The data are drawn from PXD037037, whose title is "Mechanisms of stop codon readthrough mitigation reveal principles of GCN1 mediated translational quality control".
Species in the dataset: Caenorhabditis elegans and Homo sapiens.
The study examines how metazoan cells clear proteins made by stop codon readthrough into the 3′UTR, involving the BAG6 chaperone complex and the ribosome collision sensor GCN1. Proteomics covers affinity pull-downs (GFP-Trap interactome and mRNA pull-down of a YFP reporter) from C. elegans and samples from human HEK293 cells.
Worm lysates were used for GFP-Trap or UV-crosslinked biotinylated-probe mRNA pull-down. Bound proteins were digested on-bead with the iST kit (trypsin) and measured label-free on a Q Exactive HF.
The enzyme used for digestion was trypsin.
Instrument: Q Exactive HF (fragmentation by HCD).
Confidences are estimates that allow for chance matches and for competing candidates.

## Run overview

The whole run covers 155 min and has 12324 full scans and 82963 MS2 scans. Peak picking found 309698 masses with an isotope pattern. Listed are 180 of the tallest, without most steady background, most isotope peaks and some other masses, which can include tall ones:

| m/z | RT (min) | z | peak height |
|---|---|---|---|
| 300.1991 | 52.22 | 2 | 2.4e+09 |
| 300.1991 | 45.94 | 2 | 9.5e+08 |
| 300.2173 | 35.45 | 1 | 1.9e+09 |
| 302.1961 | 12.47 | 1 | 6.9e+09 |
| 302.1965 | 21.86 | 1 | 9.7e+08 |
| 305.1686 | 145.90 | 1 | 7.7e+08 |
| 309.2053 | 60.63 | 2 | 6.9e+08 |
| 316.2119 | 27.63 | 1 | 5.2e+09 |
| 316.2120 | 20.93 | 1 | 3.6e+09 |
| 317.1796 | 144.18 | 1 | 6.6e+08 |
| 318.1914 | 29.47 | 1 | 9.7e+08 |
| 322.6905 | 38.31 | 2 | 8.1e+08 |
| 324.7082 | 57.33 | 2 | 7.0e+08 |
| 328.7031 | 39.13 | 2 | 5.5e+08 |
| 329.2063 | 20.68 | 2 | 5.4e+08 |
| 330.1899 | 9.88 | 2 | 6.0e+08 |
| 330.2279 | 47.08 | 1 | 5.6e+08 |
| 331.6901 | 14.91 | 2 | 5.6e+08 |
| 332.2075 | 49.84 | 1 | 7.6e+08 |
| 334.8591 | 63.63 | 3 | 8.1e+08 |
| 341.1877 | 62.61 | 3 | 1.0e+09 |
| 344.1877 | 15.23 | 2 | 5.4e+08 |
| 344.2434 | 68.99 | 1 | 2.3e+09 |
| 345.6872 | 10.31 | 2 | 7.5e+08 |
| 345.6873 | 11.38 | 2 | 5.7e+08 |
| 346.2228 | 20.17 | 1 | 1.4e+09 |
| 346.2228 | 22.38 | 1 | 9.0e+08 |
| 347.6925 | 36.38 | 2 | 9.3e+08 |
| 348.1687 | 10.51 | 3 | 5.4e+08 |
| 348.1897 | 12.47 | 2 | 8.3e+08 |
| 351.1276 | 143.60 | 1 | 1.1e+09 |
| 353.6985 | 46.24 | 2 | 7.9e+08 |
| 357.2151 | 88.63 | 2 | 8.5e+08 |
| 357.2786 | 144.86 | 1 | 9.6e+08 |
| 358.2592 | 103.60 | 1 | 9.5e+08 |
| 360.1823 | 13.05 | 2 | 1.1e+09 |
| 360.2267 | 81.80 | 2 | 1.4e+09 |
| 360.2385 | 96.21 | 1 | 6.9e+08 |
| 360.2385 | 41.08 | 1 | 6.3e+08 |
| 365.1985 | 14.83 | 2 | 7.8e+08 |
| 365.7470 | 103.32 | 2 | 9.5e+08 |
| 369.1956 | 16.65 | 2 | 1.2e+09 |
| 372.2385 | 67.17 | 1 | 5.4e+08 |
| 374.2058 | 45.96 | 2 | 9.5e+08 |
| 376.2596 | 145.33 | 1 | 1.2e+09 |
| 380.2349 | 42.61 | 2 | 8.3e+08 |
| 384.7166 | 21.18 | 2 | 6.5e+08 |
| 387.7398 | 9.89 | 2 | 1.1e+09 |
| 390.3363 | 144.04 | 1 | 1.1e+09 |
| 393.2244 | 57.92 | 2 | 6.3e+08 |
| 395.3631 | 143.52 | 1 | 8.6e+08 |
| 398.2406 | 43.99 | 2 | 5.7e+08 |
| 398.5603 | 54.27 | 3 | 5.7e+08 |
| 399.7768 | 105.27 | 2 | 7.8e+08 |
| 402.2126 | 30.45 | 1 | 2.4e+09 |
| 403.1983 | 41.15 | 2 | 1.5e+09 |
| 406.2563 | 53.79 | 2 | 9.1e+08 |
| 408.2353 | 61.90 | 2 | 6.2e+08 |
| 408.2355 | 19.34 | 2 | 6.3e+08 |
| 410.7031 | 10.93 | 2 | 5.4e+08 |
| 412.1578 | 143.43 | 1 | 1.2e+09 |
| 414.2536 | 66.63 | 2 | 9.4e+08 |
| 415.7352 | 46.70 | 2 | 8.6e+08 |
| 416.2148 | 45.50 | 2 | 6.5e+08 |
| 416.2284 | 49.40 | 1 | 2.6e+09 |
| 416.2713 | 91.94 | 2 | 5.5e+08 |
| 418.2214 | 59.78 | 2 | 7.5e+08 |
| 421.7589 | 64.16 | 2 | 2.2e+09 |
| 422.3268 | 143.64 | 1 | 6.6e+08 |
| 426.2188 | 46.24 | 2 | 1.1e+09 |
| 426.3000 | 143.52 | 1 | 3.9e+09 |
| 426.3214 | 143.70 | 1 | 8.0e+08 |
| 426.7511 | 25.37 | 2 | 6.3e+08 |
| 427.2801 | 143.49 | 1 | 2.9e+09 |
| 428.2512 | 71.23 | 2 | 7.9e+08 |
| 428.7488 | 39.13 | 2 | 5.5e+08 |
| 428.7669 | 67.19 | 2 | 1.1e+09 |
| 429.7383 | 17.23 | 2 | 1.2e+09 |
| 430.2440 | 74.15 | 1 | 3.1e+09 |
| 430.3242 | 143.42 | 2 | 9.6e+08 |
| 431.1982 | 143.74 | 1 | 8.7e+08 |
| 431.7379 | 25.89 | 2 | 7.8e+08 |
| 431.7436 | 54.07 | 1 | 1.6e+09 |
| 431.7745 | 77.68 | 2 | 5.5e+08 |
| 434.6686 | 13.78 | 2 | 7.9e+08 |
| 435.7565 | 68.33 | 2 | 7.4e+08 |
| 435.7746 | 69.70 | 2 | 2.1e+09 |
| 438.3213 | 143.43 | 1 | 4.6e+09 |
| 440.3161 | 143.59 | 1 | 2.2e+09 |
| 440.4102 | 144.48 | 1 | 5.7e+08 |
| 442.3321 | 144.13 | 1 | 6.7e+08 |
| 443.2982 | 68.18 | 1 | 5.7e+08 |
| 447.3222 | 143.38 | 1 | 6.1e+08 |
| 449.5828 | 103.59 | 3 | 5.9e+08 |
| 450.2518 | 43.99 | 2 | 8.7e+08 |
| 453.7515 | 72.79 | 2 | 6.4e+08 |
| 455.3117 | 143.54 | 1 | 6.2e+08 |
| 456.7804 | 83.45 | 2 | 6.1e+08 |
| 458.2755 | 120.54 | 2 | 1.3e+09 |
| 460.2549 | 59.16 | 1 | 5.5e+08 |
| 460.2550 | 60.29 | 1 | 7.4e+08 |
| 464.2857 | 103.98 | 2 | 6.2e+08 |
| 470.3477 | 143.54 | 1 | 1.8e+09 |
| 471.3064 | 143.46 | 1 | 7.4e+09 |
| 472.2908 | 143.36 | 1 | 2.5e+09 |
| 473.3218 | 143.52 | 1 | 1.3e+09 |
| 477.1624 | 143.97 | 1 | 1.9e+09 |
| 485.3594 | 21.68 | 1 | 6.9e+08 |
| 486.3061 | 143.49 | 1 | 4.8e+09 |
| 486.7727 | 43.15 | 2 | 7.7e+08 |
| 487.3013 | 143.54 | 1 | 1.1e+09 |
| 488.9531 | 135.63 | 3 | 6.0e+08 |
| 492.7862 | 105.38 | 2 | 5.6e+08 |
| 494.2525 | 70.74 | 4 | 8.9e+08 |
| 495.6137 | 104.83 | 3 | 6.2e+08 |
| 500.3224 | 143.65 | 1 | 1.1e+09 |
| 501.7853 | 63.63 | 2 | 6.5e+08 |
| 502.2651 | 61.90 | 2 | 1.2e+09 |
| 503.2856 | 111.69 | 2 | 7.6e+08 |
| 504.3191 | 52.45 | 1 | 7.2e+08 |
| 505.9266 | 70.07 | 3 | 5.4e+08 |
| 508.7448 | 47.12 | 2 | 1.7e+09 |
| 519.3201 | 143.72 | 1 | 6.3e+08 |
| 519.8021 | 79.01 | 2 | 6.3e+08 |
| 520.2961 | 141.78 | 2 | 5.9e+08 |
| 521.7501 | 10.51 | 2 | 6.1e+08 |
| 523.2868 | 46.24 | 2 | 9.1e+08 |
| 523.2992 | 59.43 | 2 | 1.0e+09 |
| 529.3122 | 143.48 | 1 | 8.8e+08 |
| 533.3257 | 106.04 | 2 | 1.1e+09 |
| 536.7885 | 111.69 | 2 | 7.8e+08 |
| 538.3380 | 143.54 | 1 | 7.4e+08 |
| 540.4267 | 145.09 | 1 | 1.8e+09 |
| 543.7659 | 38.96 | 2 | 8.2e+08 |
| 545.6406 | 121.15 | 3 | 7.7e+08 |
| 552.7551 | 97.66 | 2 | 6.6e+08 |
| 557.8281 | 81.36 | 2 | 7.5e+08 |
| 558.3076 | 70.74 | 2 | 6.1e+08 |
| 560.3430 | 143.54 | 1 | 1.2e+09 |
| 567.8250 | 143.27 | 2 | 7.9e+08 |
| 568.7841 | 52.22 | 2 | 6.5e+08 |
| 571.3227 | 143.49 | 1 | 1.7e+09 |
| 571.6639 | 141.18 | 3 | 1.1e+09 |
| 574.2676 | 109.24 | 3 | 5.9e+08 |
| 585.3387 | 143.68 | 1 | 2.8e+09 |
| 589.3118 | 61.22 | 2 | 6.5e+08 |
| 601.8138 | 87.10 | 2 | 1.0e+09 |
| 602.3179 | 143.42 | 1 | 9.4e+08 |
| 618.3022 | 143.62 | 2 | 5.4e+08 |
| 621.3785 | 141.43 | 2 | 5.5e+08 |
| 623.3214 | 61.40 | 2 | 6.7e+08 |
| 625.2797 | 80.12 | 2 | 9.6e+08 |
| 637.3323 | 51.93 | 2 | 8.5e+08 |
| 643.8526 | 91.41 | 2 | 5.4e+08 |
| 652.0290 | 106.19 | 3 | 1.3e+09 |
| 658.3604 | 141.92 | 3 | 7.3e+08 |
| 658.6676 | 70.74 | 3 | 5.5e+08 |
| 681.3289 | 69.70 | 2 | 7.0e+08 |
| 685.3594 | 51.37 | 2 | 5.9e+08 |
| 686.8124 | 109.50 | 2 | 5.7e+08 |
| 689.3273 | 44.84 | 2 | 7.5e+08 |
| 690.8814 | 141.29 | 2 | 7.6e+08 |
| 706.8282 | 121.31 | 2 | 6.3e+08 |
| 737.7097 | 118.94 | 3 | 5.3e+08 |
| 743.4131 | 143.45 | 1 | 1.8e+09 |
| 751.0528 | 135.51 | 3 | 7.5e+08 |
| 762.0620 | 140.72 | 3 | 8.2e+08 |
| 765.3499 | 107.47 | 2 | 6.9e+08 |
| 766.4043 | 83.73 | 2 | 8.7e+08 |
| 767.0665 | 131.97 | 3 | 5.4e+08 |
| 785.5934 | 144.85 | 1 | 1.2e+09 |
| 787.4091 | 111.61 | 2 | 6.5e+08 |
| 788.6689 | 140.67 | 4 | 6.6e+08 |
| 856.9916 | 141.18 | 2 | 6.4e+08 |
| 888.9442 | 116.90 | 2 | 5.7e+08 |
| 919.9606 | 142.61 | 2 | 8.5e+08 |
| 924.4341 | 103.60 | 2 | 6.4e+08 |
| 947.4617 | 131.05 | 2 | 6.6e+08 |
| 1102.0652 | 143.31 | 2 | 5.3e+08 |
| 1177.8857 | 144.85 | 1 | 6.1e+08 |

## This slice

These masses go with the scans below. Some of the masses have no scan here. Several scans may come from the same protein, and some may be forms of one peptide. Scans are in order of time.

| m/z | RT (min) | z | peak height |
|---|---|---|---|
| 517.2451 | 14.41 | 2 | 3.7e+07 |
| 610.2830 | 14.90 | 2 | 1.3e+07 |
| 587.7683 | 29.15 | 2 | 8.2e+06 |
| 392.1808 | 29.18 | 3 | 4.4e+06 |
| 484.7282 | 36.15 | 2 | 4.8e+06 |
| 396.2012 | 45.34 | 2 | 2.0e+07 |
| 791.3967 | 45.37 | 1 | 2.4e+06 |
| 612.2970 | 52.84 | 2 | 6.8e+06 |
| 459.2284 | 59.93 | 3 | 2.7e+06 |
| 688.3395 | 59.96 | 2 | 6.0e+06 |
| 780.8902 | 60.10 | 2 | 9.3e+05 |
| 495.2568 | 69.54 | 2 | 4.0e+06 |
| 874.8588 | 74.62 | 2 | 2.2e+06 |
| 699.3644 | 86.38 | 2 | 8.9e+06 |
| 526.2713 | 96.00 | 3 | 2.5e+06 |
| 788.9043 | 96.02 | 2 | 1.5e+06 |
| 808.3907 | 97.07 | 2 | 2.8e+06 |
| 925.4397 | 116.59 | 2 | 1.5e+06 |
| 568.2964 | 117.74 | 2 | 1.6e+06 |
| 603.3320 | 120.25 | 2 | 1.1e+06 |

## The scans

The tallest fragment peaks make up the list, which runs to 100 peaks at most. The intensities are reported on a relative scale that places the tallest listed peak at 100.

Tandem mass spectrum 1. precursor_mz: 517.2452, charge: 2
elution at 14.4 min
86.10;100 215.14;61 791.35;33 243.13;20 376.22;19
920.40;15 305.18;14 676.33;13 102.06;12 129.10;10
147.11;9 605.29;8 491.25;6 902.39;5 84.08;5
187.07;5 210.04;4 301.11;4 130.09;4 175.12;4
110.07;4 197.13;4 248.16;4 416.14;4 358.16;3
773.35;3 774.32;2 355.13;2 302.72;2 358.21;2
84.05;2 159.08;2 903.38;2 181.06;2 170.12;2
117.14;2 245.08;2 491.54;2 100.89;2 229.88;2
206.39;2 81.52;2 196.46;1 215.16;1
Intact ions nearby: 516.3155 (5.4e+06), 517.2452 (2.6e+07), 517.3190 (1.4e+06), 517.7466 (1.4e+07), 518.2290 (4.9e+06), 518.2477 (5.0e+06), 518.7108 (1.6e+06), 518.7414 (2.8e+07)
Sequence: LEDANDAGTK, 99%
Protein: DNA topoisomerase 2 top-2 (top-2, Q23670) (or a close relative)
Marked peaks: 84.05 imm E-H2O, 84.08 imm K-NH3, 86.10 imm L/I, 102.06 imm E, 129.10 y1-H2O, 130.09 y1-NH3, 147.11 y1, 159.08 int. GT, 187.07 int. DA, 215.14 a2, 243.13 b2, 245.08 int. ED, 248.16 y2, 301.11 int. DAN, 305.18 y3, 358.16 b3, 358.21 y4-H2O, 376.22 y4, 416.14 int. DAND, 491.25 y5, 605.29 y6, 676.33 y7, 773.35 y8-H2O, 774.32 y8-NH3, 791.35 y8, 902.39 y9-H2O, 903.38 y9-NH3, 920.40 y9

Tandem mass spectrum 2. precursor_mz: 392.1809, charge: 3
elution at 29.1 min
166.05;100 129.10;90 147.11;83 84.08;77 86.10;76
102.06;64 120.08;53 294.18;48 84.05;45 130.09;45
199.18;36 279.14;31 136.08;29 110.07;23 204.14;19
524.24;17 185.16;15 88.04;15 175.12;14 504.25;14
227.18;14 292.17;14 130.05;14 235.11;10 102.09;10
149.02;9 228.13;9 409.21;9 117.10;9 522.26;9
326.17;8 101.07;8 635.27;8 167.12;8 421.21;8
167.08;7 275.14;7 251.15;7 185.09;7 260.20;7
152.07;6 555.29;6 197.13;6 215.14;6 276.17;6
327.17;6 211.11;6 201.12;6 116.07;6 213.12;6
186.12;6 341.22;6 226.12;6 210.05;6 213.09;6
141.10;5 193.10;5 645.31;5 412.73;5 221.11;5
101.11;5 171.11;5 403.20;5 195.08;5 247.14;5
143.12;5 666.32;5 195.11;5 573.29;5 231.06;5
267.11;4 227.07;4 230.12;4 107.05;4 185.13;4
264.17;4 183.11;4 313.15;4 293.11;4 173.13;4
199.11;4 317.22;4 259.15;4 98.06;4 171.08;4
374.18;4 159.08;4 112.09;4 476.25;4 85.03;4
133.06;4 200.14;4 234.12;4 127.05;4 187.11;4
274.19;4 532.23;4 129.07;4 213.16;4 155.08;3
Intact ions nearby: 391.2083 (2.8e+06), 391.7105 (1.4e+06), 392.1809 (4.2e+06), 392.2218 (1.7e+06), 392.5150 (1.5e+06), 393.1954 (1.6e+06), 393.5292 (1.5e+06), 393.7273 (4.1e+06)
Sequence: KYETEDDFK, 99%
Protein: DNA topoisomerase 2 top-2 (top-2, Q23670) (or a close relative)
Marked peaks: 84.05 imm E-H2O, 84.08 imm K-NH3, 88.04 imm D, 101.11 a1, 102.06 imm E, 120.08 imm F, 129.10 y1-H2O, 130.09 y1-NH3, 136.08 imm Y, 147.11 y1, 211.11 b3++, 264.17 a2, 275.14 b2-NH3, 276.17 y2-H2O, 292.17 b2, 294.18 y2, 403.20 b3-H2O, 409.21 y3, 421.21 b3, 504.25 b4-H2O, 522.26 b4, 524.24 y4, 635.27 y5-H2O

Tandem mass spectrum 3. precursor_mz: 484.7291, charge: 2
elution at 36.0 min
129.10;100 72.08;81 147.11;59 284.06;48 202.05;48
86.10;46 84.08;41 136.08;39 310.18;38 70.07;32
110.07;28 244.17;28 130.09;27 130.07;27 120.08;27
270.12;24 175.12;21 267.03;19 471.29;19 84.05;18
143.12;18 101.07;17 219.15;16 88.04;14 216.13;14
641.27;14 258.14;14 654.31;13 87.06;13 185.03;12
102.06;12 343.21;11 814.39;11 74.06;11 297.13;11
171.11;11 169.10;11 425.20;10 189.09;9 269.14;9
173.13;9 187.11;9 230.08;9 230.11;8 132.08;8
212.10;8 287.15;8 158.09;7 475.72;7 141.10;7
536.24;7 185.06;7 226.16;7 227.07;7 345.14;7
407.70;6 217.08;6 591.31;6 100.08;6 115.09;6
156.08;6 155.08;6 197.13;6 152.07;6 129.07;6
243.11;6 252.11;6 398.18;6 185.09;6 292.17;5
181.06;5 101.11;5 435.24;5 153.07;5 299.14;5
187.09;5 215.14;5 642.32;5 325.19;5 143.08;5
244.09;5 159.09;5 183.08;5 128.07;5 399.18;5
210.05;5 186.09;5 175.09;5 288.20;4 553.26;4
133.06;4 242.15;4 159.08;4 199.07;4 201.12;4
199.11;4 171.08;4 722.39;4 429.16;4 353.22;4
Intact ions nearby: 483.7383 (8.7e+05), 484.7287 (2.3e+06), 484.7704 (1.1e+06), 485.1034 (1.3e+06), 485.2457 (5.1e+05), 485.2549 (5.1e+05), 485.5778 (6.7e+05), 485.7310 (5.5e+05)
Sequence: QWTQDYK, 90%
Protein: DNA topoisomerase 2 top-2 (top-2, Q23670) (or a close relative)
Marked peaks: 74.06 imm T, 84.05 imm Q-NH3, 84.08 imm K-NH3, 88.04 imm D, 101.07 a1, 101.11 imm K, 129.10 y1-H2O, 130.09 y1-NH3, 136.08 imm Y, 147.11 y1, 159.09 imm W, 287.15 a2, 292.17 y2-H2O, 297.13 b2-H2O, 310.18 y2, 398.18 b3-H2O, 425.20 y3, 475.72 parent-H2O++, 536.24 y4-NH3, 553.26 y4, 641.27 b5-H2O, 654.31 y5

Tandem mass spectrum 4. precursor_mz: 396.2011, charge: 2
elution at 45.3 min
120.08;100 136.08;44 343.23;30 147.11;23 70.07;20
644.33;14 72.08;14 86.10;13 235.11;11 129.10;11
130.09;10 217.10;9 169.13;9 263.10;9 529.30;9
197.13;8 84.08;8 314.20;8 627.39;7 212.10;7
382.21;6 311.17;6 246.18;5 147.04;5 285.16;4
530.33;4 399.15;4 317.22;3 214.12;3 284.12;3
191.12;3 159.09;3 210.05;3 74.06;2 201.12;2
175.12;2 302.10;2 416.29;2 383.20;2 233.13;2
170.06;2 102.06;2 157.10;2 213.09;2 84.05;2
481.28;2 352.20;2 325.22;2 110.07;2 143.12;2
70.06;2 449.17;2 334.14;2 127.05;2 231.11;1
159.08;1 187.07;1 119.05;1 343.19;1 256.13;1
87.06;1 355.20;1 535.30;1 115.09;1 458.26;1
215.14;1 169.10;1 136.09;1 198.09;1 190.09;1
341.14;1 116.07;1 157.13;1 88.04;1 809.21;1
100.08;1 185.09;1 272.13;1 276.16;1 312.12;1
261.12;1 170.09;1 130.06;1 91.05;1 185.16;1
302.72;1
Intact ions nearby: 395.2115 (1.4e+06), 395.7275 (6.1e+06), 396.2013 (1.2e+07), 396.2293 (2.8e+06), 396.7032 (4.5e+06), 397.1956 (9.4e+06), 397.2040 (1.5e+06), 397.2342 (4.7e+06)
Sequence: FDADPVK, 99%
Protein: DNA topoisomerase 2 top-2 (top-2, Q23670) (or a close relative)
Marked peaks: 70.07 imm P, 72.08 imm V, 84.08 imm K-NH3, 88.04 imm D, 120.08 imm F, 129.10 y1-H2O, 130.09 y1-NH3, 147.11 y1, 159.08 int. DA-CO, 169.13 int. PV-CO, 185.09 int. DP-CO, 187.07 int. DA, 197.13 int. PV, 213.09 int. DP, 235.11 a2, 246.18 y2, 263.10 b2, 284.12 int. ADP, 302.10 int. DAD, 325.22 y3-H2O, 334.14 b3, 343.23 y3, 399.15 int. DADP, 449.17 b4, 458.26 y4, 529.30 y5, 644.33 y6

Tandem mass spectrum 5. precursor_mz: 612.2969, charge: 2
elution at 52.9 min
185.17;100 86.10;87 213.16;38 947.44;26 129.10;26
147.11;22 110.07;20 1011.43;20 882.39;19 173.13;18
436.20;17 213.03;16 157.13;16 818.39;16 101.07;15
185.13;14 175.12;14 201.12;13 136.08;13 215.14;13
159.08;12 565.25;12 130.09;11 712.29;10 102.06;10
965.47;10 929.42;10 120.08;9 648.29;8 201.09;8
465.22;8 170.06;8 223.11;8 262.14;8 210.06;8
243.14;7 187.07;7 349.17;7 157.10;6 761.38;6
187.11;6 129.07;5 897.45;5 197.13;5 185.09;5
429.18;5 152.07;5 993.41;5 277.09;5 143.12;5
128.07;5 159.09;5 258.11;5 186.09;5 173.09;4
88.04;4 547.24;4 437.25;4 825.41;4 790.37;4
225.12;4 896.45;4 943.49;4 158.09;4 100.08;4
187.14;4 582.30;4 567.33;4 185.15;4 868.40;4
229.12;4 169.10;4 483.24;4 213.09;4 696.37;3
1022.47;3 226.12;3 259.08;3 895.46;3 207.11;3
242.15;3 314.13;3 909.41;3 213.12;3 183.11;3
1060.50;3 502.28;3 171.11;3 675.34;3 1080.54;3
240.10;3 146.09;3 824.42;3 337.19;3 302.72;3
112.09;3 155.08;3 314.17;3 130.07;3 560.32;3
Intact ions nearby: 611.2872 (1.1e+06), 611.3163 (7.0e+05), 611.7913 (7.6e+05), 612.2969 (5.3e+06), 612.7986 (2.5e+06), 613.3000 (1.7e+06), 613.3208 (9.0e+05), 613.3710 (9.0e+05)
Sequence: VLEGLM(+15.99)ESSDK, 99%
Protein: DNA topoisomerase 2 top-2 (top-2, Q23670) (or a close relative)
Marked peaks: 86.10 imm L/I, 88.04 imm D, 102.06 imm E, 129.10 y1-H2O, 130.09 y1-NH3, 147.11 y1, 185.17 a2, 213.16 b2, 262.14 y2, 349.17 y3, 436.20 y4, 547.24 y5-H2O, 565.25 y5, 648.29 y6-CH4SO, 712.29 y6, 818.39 y8-CH4SO, 882.39 y8, 947.44 y9-CH4SO, 993.41 y9-H2O, 1011.43 y9

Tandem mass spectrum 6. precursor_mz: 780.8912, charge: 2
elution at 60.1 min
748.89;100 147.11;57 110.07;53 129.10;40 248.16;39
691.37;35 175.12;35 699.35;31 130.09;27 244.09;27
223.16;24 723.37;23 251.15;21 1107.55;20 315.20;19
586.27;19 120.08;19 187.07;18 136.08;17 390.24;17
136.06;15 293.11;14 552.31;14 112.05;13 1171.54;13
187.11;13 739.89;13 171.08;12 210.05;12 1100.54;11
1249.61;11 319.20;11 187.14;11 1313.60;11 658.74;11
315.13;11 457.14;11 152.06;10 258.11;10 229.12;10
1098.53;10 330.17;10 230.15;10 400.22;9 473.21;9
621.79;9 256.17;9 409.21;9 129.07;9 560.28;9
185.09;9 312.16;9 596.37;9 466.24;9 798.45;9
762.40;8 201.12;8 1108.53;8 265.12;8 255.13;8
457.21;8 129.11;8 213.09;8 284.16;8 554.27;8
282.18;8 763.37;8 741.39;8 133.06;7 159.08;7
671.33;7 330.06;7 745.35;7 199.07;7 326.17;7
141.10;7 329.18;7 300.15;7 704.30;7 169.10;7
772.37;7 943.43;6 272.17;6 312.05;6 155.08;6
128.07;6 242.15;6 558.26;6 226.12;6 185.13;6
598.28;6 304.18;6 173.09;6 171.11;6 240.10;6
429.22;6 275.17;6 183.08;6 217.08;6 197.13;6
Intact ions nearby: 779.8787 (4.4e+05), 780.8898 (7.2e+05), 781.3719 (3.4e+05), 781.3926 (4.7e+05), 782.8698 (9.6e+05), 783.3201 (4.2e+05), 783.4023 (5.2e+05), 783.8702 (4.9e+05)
Sequence: DGQRIEPM(+15.99)LDAATK, 99%
Protein: DNA topoisomerase 2 top-2 (top-2, Q23670)
Marked peaks: 129.10 y1-H2O, 129.11 imm R, 130.09 y1-NH3, 147.11 y1, 230.15 y2-H2O, 248.16 y2, 258.11 int. DAA, 300.15 int. LDA, 319.20 y3, 390.24 y4, 457.21 b4, 473.21 int. PM(+15.99)LD, 586.27 b10++, 621.79 b11++, 691.37 y13-CH4SO++, 699.35 b6, 723.37 y13++, 748.89 parent-CH4SO++, 772.37 parent-NH3++, 943.43 b8, 1107.55 b10-CH4SO, 1171.54 b10, 1249.61 b12-CH4SO, 1313.60 b12

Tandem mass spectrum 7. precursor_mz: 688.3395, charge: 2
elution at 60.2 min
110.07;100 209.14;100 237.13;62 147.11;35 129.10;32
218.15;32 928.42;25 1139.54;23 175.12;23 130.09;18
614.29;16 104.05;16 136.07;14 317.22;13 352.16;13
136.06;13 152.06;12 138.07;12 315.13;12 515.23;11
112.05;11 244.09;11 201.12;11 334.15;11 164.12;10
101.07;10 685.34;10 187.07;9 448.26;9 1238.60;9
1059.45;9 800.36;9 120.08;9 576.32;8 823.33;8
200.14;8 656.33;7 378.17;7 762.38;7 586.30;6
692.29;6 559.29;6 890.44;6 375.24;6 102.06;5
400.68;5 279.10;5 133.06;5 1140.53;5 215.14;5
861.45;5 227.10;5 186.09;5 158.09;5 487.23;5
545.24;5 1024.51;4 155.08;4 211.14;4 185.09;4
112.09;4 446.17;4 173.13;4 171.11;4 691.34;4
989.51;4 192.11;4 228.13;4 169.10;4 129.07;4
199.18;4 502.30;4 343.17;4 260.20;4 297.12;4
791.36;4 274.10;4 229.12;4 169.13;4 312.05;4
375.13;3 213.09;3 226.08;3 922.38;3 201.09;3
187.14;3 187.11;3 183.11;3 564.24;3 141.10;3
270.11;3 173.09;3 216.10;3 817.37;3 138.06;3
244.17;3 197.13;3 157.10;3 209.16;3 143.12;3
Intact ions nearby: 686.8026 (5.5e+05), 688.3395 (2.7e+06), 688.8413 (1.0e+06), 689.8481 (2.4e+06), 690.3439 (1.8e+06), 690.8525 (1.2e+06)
Sequence: HVDYVADQMVAK, 99%
Protein: DNA topoisomerase 2 top-2 (top-2, Q23670)
Marked peaks: 101.07 imm Q, 104.05 imm M, 110.07 imm H, 129.10 y1-H2O, 130.09 y1-NH3, 136.07 imm Y, 143.12 int. VA-CO, 147.11 y1, 171.11 int. VA, 187.07 int. AD, 200.14 y2-H2O, 201.12 y2-NH3, 209.14 a2, 216.10 int. DQ-CO, 218.15 y2, 237.13 b2, 244.09 int. DQ, 279.10 int. DY, 315.13 int. ADQ, 317.22 y3, 334.15 b3-H2O, 343.17 b6++, 352.16 b3, 375.13 int. DQM, 378.17 int. VDY, 400.68 b7++, 446.17 int. ADQM, 448.26 y4, 487.23 a4, 515.23 b4, 559.29 y5-NH3, 576.32 y5, 586.30 a5, 614.29 b5, 685.34 b6, 691.34 y6, 762.38 y7, 800.36 b7, 861.45 y8, 928.42 b8, 1024.51 y9, 1059.45 b9, 1139.54 y10, 1140.53 b10-H2O, 1238.60 y11

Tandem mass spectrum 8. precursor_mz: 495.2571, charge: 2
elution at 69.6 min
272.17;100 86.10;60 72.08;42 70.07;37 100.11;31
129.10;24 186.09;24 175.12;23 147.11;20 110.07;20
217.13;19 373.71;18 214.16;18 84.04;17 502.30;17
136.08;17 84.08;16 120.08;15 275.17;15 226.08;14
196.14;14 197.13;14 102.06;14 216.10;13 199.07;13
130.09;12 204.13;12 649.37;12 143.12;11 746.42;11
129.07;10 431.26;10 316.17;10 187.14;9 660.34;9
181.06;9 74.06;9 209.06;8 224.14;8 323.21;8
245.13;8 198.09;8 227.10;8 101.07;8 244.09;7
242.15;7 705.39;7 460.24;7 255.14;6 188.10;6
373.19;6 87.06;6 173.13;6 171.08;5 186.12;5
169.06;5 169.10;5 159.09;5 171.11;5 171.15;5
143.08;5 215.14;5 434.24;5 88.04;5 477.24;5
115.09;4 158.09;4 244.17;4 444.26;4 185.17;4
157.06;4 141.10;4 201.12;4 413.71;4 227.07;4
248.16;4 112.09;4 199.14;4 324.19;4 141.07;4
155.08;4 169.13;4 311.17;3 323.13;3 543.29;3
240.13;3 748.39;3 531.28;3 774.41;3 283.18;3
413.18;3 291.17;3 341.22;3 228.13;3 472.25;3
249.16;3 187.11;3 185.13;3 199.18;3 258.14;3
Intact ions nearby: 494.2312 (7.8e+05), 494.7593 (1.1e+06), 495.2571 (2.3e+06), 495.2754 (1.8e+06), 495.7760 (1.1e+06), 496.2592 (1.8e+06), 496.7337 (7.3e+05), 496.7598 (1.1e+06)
Sequence: ENPFAGVAGK, 99%
Protein: Pre-mRNA-splicing factor SLU7 (sluh-7, Q21278)
Marked peaks: 70.07 imm P, 72.08 imm V, 84.04 imm E-H2O, 84.08 imm K-NH3, 87.06 imm N, 102.06 a1, 120.08 imm F, 129.10 y1-H2O, 130.09 y1-NH3, 147.11 y1, 186.12 y2-H2O, 187.11 y2-NH3, 204.13 y2, 216.10 a2, 226.08 b2-H2O, 227.07 b2-NH3, 228.13 int. AGV, 244.09 b2, 258.14 y3-NH3, 275.17 y3, 316.17 int. PFA, 323.13 b3-H2O, 373.19 int. PFAG, 373.71 y8++, 431.26 y5, 472.25 int. PFAGV, 502.30 y6, 543.29 int. PFAGVA, 649.37 y7, 746.42 y8

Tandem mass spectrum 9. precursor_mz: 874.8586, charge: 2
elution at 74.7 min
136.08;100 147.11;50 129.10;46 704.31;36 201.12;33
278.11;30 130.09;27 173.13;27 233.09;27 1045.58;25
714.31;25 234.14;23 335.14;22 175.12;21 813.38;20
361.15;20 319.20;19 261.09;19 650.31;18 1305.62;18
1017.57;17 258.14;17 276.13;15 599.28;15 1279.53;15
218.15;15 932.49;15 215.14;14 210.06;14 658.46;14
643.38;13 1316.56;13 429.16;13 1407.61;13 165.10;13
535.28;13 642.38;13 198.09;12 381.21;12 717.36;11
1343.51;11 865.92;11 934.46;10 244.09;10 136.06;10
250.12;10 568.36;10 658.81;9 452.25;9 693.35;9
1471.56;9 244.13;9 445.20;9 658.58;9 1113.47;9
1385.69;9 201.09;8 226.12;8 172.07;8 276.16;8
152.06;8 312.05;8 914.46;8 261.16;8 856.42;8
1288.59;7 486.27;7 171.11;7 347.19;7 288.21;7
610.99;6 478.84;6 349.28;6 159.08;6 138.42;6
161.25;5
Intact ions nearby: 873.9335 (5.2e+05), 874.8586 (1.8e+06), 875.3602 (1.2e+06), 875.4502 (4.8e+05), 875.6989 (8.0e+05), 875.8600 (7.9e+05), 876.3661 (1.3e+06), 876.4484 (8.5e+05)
Sequence: YNGADDDNAVDM(+15.99)AFSK, 99%
Protein: DNA topoisomerase 2 top-2 (top-2, Q23670)
Marked peaks: 129.10 y1-H2O, 130.09 y1-NH3, 136.08 imm Y, 147.11 y1, 234.14 y2, 244.09 int. GAD, 250.12 a2, 261.09 b2-NH3, 278.11 b2, 335.14 b3, 381.21 y3, 452.25 y4, 599.28 y5, 650.31 y6-CH4SO, 714.31 y6, 813.38 y7, 934.46 y9-CH4SO, 1113.47 y10, 1407.61 y14-CH4SO

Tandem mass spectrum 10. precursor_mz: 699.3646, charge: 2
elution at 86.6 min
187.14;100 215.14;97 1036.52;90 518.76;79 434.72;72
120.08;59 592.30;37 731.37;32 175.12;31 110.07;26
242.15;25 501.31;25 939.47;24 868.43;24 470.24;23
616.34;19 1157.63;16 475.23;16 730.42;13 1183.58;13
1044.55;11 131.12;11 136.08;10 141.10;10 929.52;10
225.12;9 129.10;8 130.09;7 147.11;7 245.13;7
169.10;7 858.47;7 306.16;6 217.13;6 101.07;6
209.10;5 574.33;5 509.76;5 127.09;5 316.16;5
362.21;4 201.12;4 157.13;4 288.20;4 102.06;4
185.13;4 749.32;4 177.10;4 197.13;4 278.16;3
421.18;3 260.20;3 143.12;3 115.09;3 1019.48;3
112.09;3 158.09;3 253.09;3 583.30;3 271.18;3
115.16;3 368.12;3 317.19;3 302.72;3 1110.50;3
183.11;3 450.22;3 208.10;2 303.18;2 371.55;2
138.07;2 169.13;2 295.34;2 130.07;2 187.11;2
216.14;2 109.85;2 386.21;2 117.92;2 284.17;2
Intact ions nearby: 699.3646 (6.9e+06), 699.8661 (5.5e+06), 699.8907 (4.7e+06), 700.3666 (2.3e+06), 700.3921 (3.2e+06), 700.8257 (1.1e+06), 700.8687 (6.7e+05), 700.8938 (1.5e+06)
Sequence: TLFPAHDDNVLR, 99%
Protein: DNA topoisomerase 2 top-2 (top-2, Q23670) (or a close relative)
Marked peaks: 110.07 imm H, 112.09 imm R-NH3, 120.08 imm F, 141.10 int. PA-CO, 158.09 y1-NH3, 169.10 int. PA, 175.12 y1, 187.14 a2, 197.13 b2-H2O, 209.10 int. AH, 215.14 b2, 217.13 int. FP-CO, 245.13 int. FP, 253.09 int. HD, 271.18 y2-NH3, 288.20 y2, 306.16 int. PAH, 316.16 int. FPA, 362.21 b3, 368.12 int. HDD, 421.18 int. PAHD, 434.72 y7++, 470.24 y8++, 501.31 y4, 509.76 y9-H2O++, 518.76 y9++, 583.30 y10-H2O++, 592.30 y10++, 616.34 y5, 731.37 y6, 868.43 y7, 939.47 y8, 1019.48 y9-NH3, 1036.52 y9, 1183.58 y10

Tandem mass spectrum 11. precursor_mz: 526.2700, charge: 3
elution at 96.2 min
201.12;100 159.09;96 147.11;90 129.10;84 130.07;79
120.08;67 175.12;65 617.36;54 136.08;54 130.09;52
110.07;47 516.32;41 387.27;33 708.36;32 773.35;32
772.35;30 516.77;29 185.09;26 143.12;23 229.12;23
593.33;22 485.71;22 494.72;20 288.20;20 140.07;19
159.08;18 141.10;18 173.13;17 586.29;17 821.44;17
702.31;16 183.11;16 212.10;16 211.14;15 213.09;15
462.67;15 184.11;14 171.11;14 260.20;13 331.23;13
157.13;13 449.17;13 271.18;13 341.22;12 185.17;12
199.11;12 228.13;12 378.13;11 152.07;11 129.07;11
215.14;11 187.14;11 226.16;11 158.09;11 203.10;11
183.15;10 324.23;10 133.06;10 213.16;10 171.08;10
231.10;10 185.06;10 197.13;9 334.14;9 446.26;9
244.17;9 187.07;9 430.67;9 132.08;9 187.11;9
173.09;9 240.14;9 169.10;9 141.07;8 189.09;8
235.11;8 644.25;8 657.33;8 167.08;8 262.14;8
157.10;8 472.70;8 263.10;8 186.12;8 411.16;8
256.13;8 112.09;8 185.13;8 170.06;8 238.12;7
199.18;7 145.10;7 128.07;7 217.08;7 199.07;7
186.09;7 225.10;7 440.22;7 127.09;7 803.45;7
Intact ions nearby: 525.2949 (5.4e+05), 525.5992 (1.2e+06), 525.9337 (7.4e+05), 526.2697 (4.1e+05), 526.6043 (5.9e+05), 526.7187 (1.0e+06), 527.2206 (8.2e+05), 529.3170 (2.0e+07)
Sequence: KPSASDADWTEVLR picked at isotope +2, 99%
Protein: Kinetochore null protein 2 (knl-2, O44548)
Marked peaks: 112.09 imm R-NH3, 157.10 b3++, 158.09 y1-NH3, 159.09 imm W, 175.12 y1, 226.16 b2, 238.12 int. PSA-H2O, 256.13 int. PSA, 271.18 y2-NH3, 288.20 y2, 387.27 y3, 516.32 y4, 586.29 b6, 617.36 y5, 772.35 b8, 773.35 b8 M+1, 803.45 y6

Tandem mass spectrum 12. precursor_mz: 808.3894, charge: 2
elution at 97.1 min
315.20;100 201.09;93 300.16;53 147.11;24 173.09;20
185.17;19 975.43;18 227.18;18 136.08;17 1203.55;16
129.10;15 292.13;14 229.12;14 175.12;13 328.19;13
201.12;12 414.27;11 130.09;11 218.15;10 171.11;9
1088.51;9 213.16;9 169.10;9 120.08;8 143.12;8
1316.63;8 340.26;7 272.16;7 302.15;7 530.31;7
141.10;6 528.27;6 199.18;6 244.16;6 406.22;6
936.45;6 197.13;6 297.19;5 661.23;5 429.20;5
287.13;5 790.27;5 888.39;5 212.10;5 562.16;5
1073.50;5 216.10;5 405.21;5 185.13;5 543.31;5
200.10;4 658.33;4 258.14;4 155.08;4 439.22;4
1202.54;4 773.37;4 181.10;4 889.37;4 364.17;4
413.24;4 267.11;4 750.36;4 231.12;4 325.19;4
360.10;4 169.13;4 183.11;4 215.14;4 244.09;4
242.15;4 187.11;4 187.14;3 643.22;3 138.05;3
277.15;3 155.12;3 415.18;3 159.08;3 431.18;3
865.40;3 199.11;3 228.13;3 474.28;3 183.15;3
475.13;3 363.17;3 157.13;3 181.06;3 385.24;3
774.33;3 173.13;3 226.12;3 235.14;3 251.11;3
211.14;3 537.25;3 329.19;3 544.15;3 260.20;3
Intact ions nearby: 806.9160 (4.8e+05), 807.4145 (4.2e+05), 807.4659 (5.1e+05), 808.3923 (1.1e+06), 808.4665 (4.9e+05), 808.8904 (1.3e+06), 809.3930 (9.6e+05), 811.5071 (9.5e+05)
Sequence: AEVIDLSDDDEVPAK, 99%
Protein: DNA topoisomerase 2 top-2 (top-2, Q23670)
Marked peaks: 129.10 y1-H2O, 130.09 y1-NH3, 141.10 int. PA-CO, 147.11 y1, 169.10 int. PA, 169.13 int. VP-CO, 173.09 a2, 185.17 int. VI-CO, 197.13 int. VP, 201.09 b2, 201.12 y2-NH3, 213.16 int. VI, 218.15 y2, 229.12 int. EV, 272.16 a3, 297.19 y3-H2O, 300.16 b3, 315.20 y3, 328.19 int. VID, 360.10 int. DDE, 385.24 a4, 413.24 b4, 414.27 y4, 431.18 int. DLSD, 475.13 int. DDDE, 528.27 b5, 543.31 y5, 658.33 y6, 773.37 y7, 888.39 y8, 975.43 y9, 1088.51 y10, 1203.55 y11, 1316.63 y12

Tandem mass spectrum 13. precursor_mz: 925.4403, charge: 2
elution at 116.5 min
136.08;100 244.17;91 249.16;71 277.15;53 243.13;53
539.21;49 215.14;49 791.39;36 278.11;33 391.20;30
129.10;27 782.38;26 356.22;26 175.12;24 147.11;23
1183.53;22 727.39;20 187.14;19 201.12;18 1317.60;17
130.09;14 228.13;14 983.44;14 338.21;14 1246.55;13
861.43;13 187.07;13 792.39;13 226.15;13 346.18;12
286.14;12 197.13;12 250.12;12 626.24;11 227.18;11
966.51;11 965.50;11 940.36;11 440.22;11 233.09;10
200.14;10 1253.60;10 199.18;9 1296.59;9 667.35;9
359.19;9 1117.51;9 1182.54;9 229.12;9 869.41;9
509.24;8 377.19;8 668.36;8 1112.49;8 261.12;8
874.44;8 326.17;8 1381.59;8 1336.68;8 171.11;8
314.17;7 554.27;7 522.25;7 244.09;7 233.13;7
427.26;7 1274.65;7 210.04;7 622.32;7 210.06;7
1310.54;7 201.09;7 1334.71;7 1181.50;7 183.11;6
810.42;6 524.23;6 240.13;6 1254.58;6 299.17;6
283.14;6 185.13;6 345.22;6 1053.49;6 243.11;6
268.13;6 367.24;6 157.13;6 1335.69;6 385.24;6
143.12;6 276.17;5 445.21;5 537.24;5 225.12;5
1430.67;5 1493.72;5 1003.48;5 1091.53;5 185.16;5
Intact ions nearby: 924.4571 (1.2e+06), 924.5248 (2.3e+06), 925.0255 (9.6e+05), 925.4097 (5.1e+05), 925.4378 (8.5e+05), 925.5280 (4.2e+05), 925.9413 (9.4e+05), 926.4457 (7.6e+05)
Sequence: YLYNLAENSPYYDPK, 99%
Protein: Pre-mRNA-splicing factor SLU7 (sluh-7, Q21278)
Marked peaks: 129.10 y1-H2O, 130.09 y1-NH3, 136.08 imm Y, 147.11 y1, 226.15 y2-H2O, 244.17 y2, 249.16 a2, 277.15 b2, 299.17 int. NLA, 314.17 int. LAE, 359.19 y3, 391.20 int. LYN, 440.22 b3, 522.25 y4, 537.24 b4-NH3, 539.21 int. PYYD, 554.27 b4, 667.35 b5, 782.38 y6, 869.41 y7, 983.44 y8, 1112.49 y9, 1183.53 y10

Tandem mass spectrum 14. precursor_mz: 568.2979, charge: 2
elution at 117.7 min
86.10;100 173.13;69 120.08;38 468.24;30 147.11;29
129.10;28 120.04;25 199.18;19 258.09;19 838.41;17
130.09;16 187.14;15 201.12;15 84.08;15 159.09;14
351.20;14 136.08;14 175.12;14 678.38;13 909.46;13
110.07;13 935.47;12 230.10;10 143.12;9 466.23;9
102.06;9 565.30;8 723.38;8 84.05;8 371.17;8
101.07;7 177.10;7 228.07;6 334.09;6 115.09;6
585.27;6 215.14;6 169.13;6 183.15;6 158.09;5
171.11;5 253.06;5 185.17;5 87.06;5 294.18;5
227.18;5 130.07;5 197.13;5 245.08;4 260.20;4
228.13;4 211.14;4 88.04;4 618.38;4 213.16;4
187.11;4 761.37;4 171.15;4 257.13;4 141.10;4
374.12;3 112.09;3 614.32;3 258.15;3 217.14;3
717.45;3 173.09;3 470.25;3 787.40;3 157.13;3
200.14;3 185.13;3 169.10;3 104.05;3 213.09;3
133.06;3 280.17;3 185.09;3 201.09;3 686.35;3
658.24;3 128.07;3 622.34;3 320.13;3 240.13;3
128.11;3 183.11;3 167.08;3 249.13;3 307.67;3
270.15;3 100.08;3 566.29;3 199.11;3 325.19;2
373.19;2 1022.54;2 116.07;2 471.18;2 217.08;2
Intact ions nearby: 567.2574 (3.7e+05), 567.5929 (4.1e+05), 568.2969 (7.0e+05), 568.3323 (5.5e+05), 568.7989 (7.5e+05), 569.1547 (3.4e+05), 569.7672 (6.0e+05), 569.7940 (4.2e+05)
Sequence: SIPC(+57.02)LVDGFK, 99%
Protein: DNA topoisomerase 2 top-2 (top-2, Q23670)
Marked peaks: 84.08 imm K-NH3, 86.10 imm L/I, 88.04 imm D, 120.08 imm F, 129.10 y1-H2O, 130.09 y1-NH3, 147.11 y1, 173.13 a2, 183.11 b2-H2O, 183.15 int. IP-CO, 185.17 int. LV-CO, 201.12 b2, 211.14 int. IP, 213.16 int. LV, 230.10 int. PC(+57.02)-CO, 258.09 int. PC(+57.02), 280.17 b3-H2O, 294.18 y2, 351.20 y3, 371.17 int. IPC(+57.02), 466.23 y4, 468.24 y8++, 470.25 int. PC(+57.02)LV, 565.30 y5, 585.27 int. PC(+57.02)LVD, 678.38 y6, 838.41 y7, 935.47 y8

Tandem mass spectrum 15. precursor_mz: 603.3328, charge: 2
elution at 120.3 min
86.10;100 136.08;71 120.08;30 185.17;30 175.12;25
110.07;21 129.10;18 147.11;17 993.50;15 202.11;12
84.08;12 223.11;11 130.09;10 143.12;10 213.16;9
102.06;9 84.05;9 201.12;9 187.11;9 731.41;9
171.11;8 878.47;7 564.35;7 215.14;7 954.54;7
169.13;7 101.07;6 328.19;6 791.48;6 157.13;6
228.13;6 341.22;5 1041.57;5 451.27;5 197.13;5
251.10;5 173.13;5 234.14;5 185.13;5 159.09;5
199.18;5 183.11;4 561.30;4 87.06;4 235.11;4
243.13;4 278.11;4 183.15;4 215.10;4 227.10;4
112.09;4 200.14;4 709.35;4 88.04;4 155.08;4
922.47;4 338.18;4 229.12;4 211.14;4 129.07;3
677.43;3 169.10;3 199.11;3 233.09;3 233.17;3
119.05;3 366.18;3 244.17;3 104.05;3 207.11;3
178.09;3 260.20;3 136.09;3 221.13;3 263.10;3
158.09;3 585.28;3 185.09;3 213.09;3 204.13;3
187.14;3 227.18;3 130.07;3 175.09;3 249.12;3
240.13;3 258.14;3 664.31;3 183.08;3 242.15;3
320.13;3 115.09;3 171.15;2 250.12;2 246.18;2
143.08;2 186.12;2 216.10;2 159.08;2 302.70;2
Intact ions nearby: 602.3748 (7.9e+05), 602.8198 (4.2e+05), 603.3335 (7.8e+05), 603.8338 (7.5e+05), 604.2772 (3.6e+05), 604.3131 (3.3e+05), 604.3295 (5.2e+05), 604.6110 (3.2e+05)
Sequence: LVDFGLATVDR, 98%
Protein: non-specific serine/threonine protein kinase (cdc-7, O01493)
Marked peaks: 86.10 imm L/I, 88.04 imm D, 112.09 imm R-NH3, 120.08 imm F, 158.09 y1-NH3, 175.12 y1, 185.17 a2, 213.16 b2, 242.15 int. GLA, 320.13 int. DFG, 328.19 b3, 561.30 y5, 731.41 y7, 878.47 y8, 993.50 y9

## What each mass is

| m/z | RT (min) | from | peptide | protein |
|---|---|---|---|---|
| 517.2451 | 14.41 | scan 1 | LEDANDAGTK | top-2 (or a close relative) |
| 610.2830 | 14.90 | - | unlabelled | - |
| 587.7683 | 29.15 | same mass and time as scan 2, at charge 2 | KYETEDDFK | top-2 (or a close relative) |
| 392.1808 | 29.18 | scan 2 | KYETEDDFK | top-2 (or a close relative) |
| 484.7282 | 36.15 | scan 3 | QWTQDYK | top-2 (or a close relative) |
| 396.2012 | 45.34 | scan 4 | FDADPVK | top-2 (or a close relative) |
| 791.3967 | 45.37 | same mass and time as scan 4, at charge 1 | FDADPVK | top-2 (or a close relative) |
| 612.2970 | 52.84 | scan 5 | VLEGLM(+15.99)ESSDK | top-2 (or a close relative) |
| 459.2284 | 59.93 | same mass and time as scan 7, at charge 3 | HVDYVADQMVAK | top-2 |
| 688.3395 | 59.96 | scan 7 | HVDYVADQMVAK | top-2 |
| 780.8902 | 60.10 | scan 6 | DGQRIEPM(+15.99)LDAATK | top-2 |
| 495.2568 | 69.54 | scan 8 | ENPFAGVAGK | sluh-7 |
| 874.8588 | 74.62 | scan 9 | YNGADDDNAVDM(+15.99)AFSK | top-2 |
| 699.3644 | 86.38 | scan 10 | TLFPAHDDNVLR | top-2 (or a close relative) |
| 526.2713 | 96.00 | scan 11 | KPSASDADWTEVLR picked at isotope +2 | knl-2 |
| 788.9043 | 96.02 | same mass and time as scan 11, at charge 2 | KPSASDADWTEVLR picked at isotope +2 | knl-2 |
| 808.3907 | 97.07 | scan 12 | AEVIDLSDDDEVPAK | top-2 |
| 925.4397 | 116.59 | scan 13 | YLYNLAENSPYYDPK | sluh-7 |
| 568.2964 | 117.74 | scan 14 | SIPC(+57.02)LVDGFK | top-2 |
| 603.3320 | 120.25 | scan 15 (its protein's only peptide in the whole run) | LVDFGLATVDR | cdc-7 (rests on one peptide) |

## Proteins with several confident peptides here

- Scans 1, 2, 3, 4, 5, 6, 7, 9, 10, 12 and 14: 11 peptides of DNA topoisomerase 2 top-2 (top-2, Q23670). These scans cover residues 359-370, 476-485, 556-564, 675-690, 749-758, 851-862, 965-971, 974-984, 1118-1124, 1271-1284 and 1383-1397 of its 1520 residues. 6 of the peptides could also come from a close relative.
- Scans 8 and 13: 2 peptides of Pre-mRNA-splicing factor SLU7 (sluh-7, Q21278). These scans cover residues 249-263 and 269-278 of its 647 residues.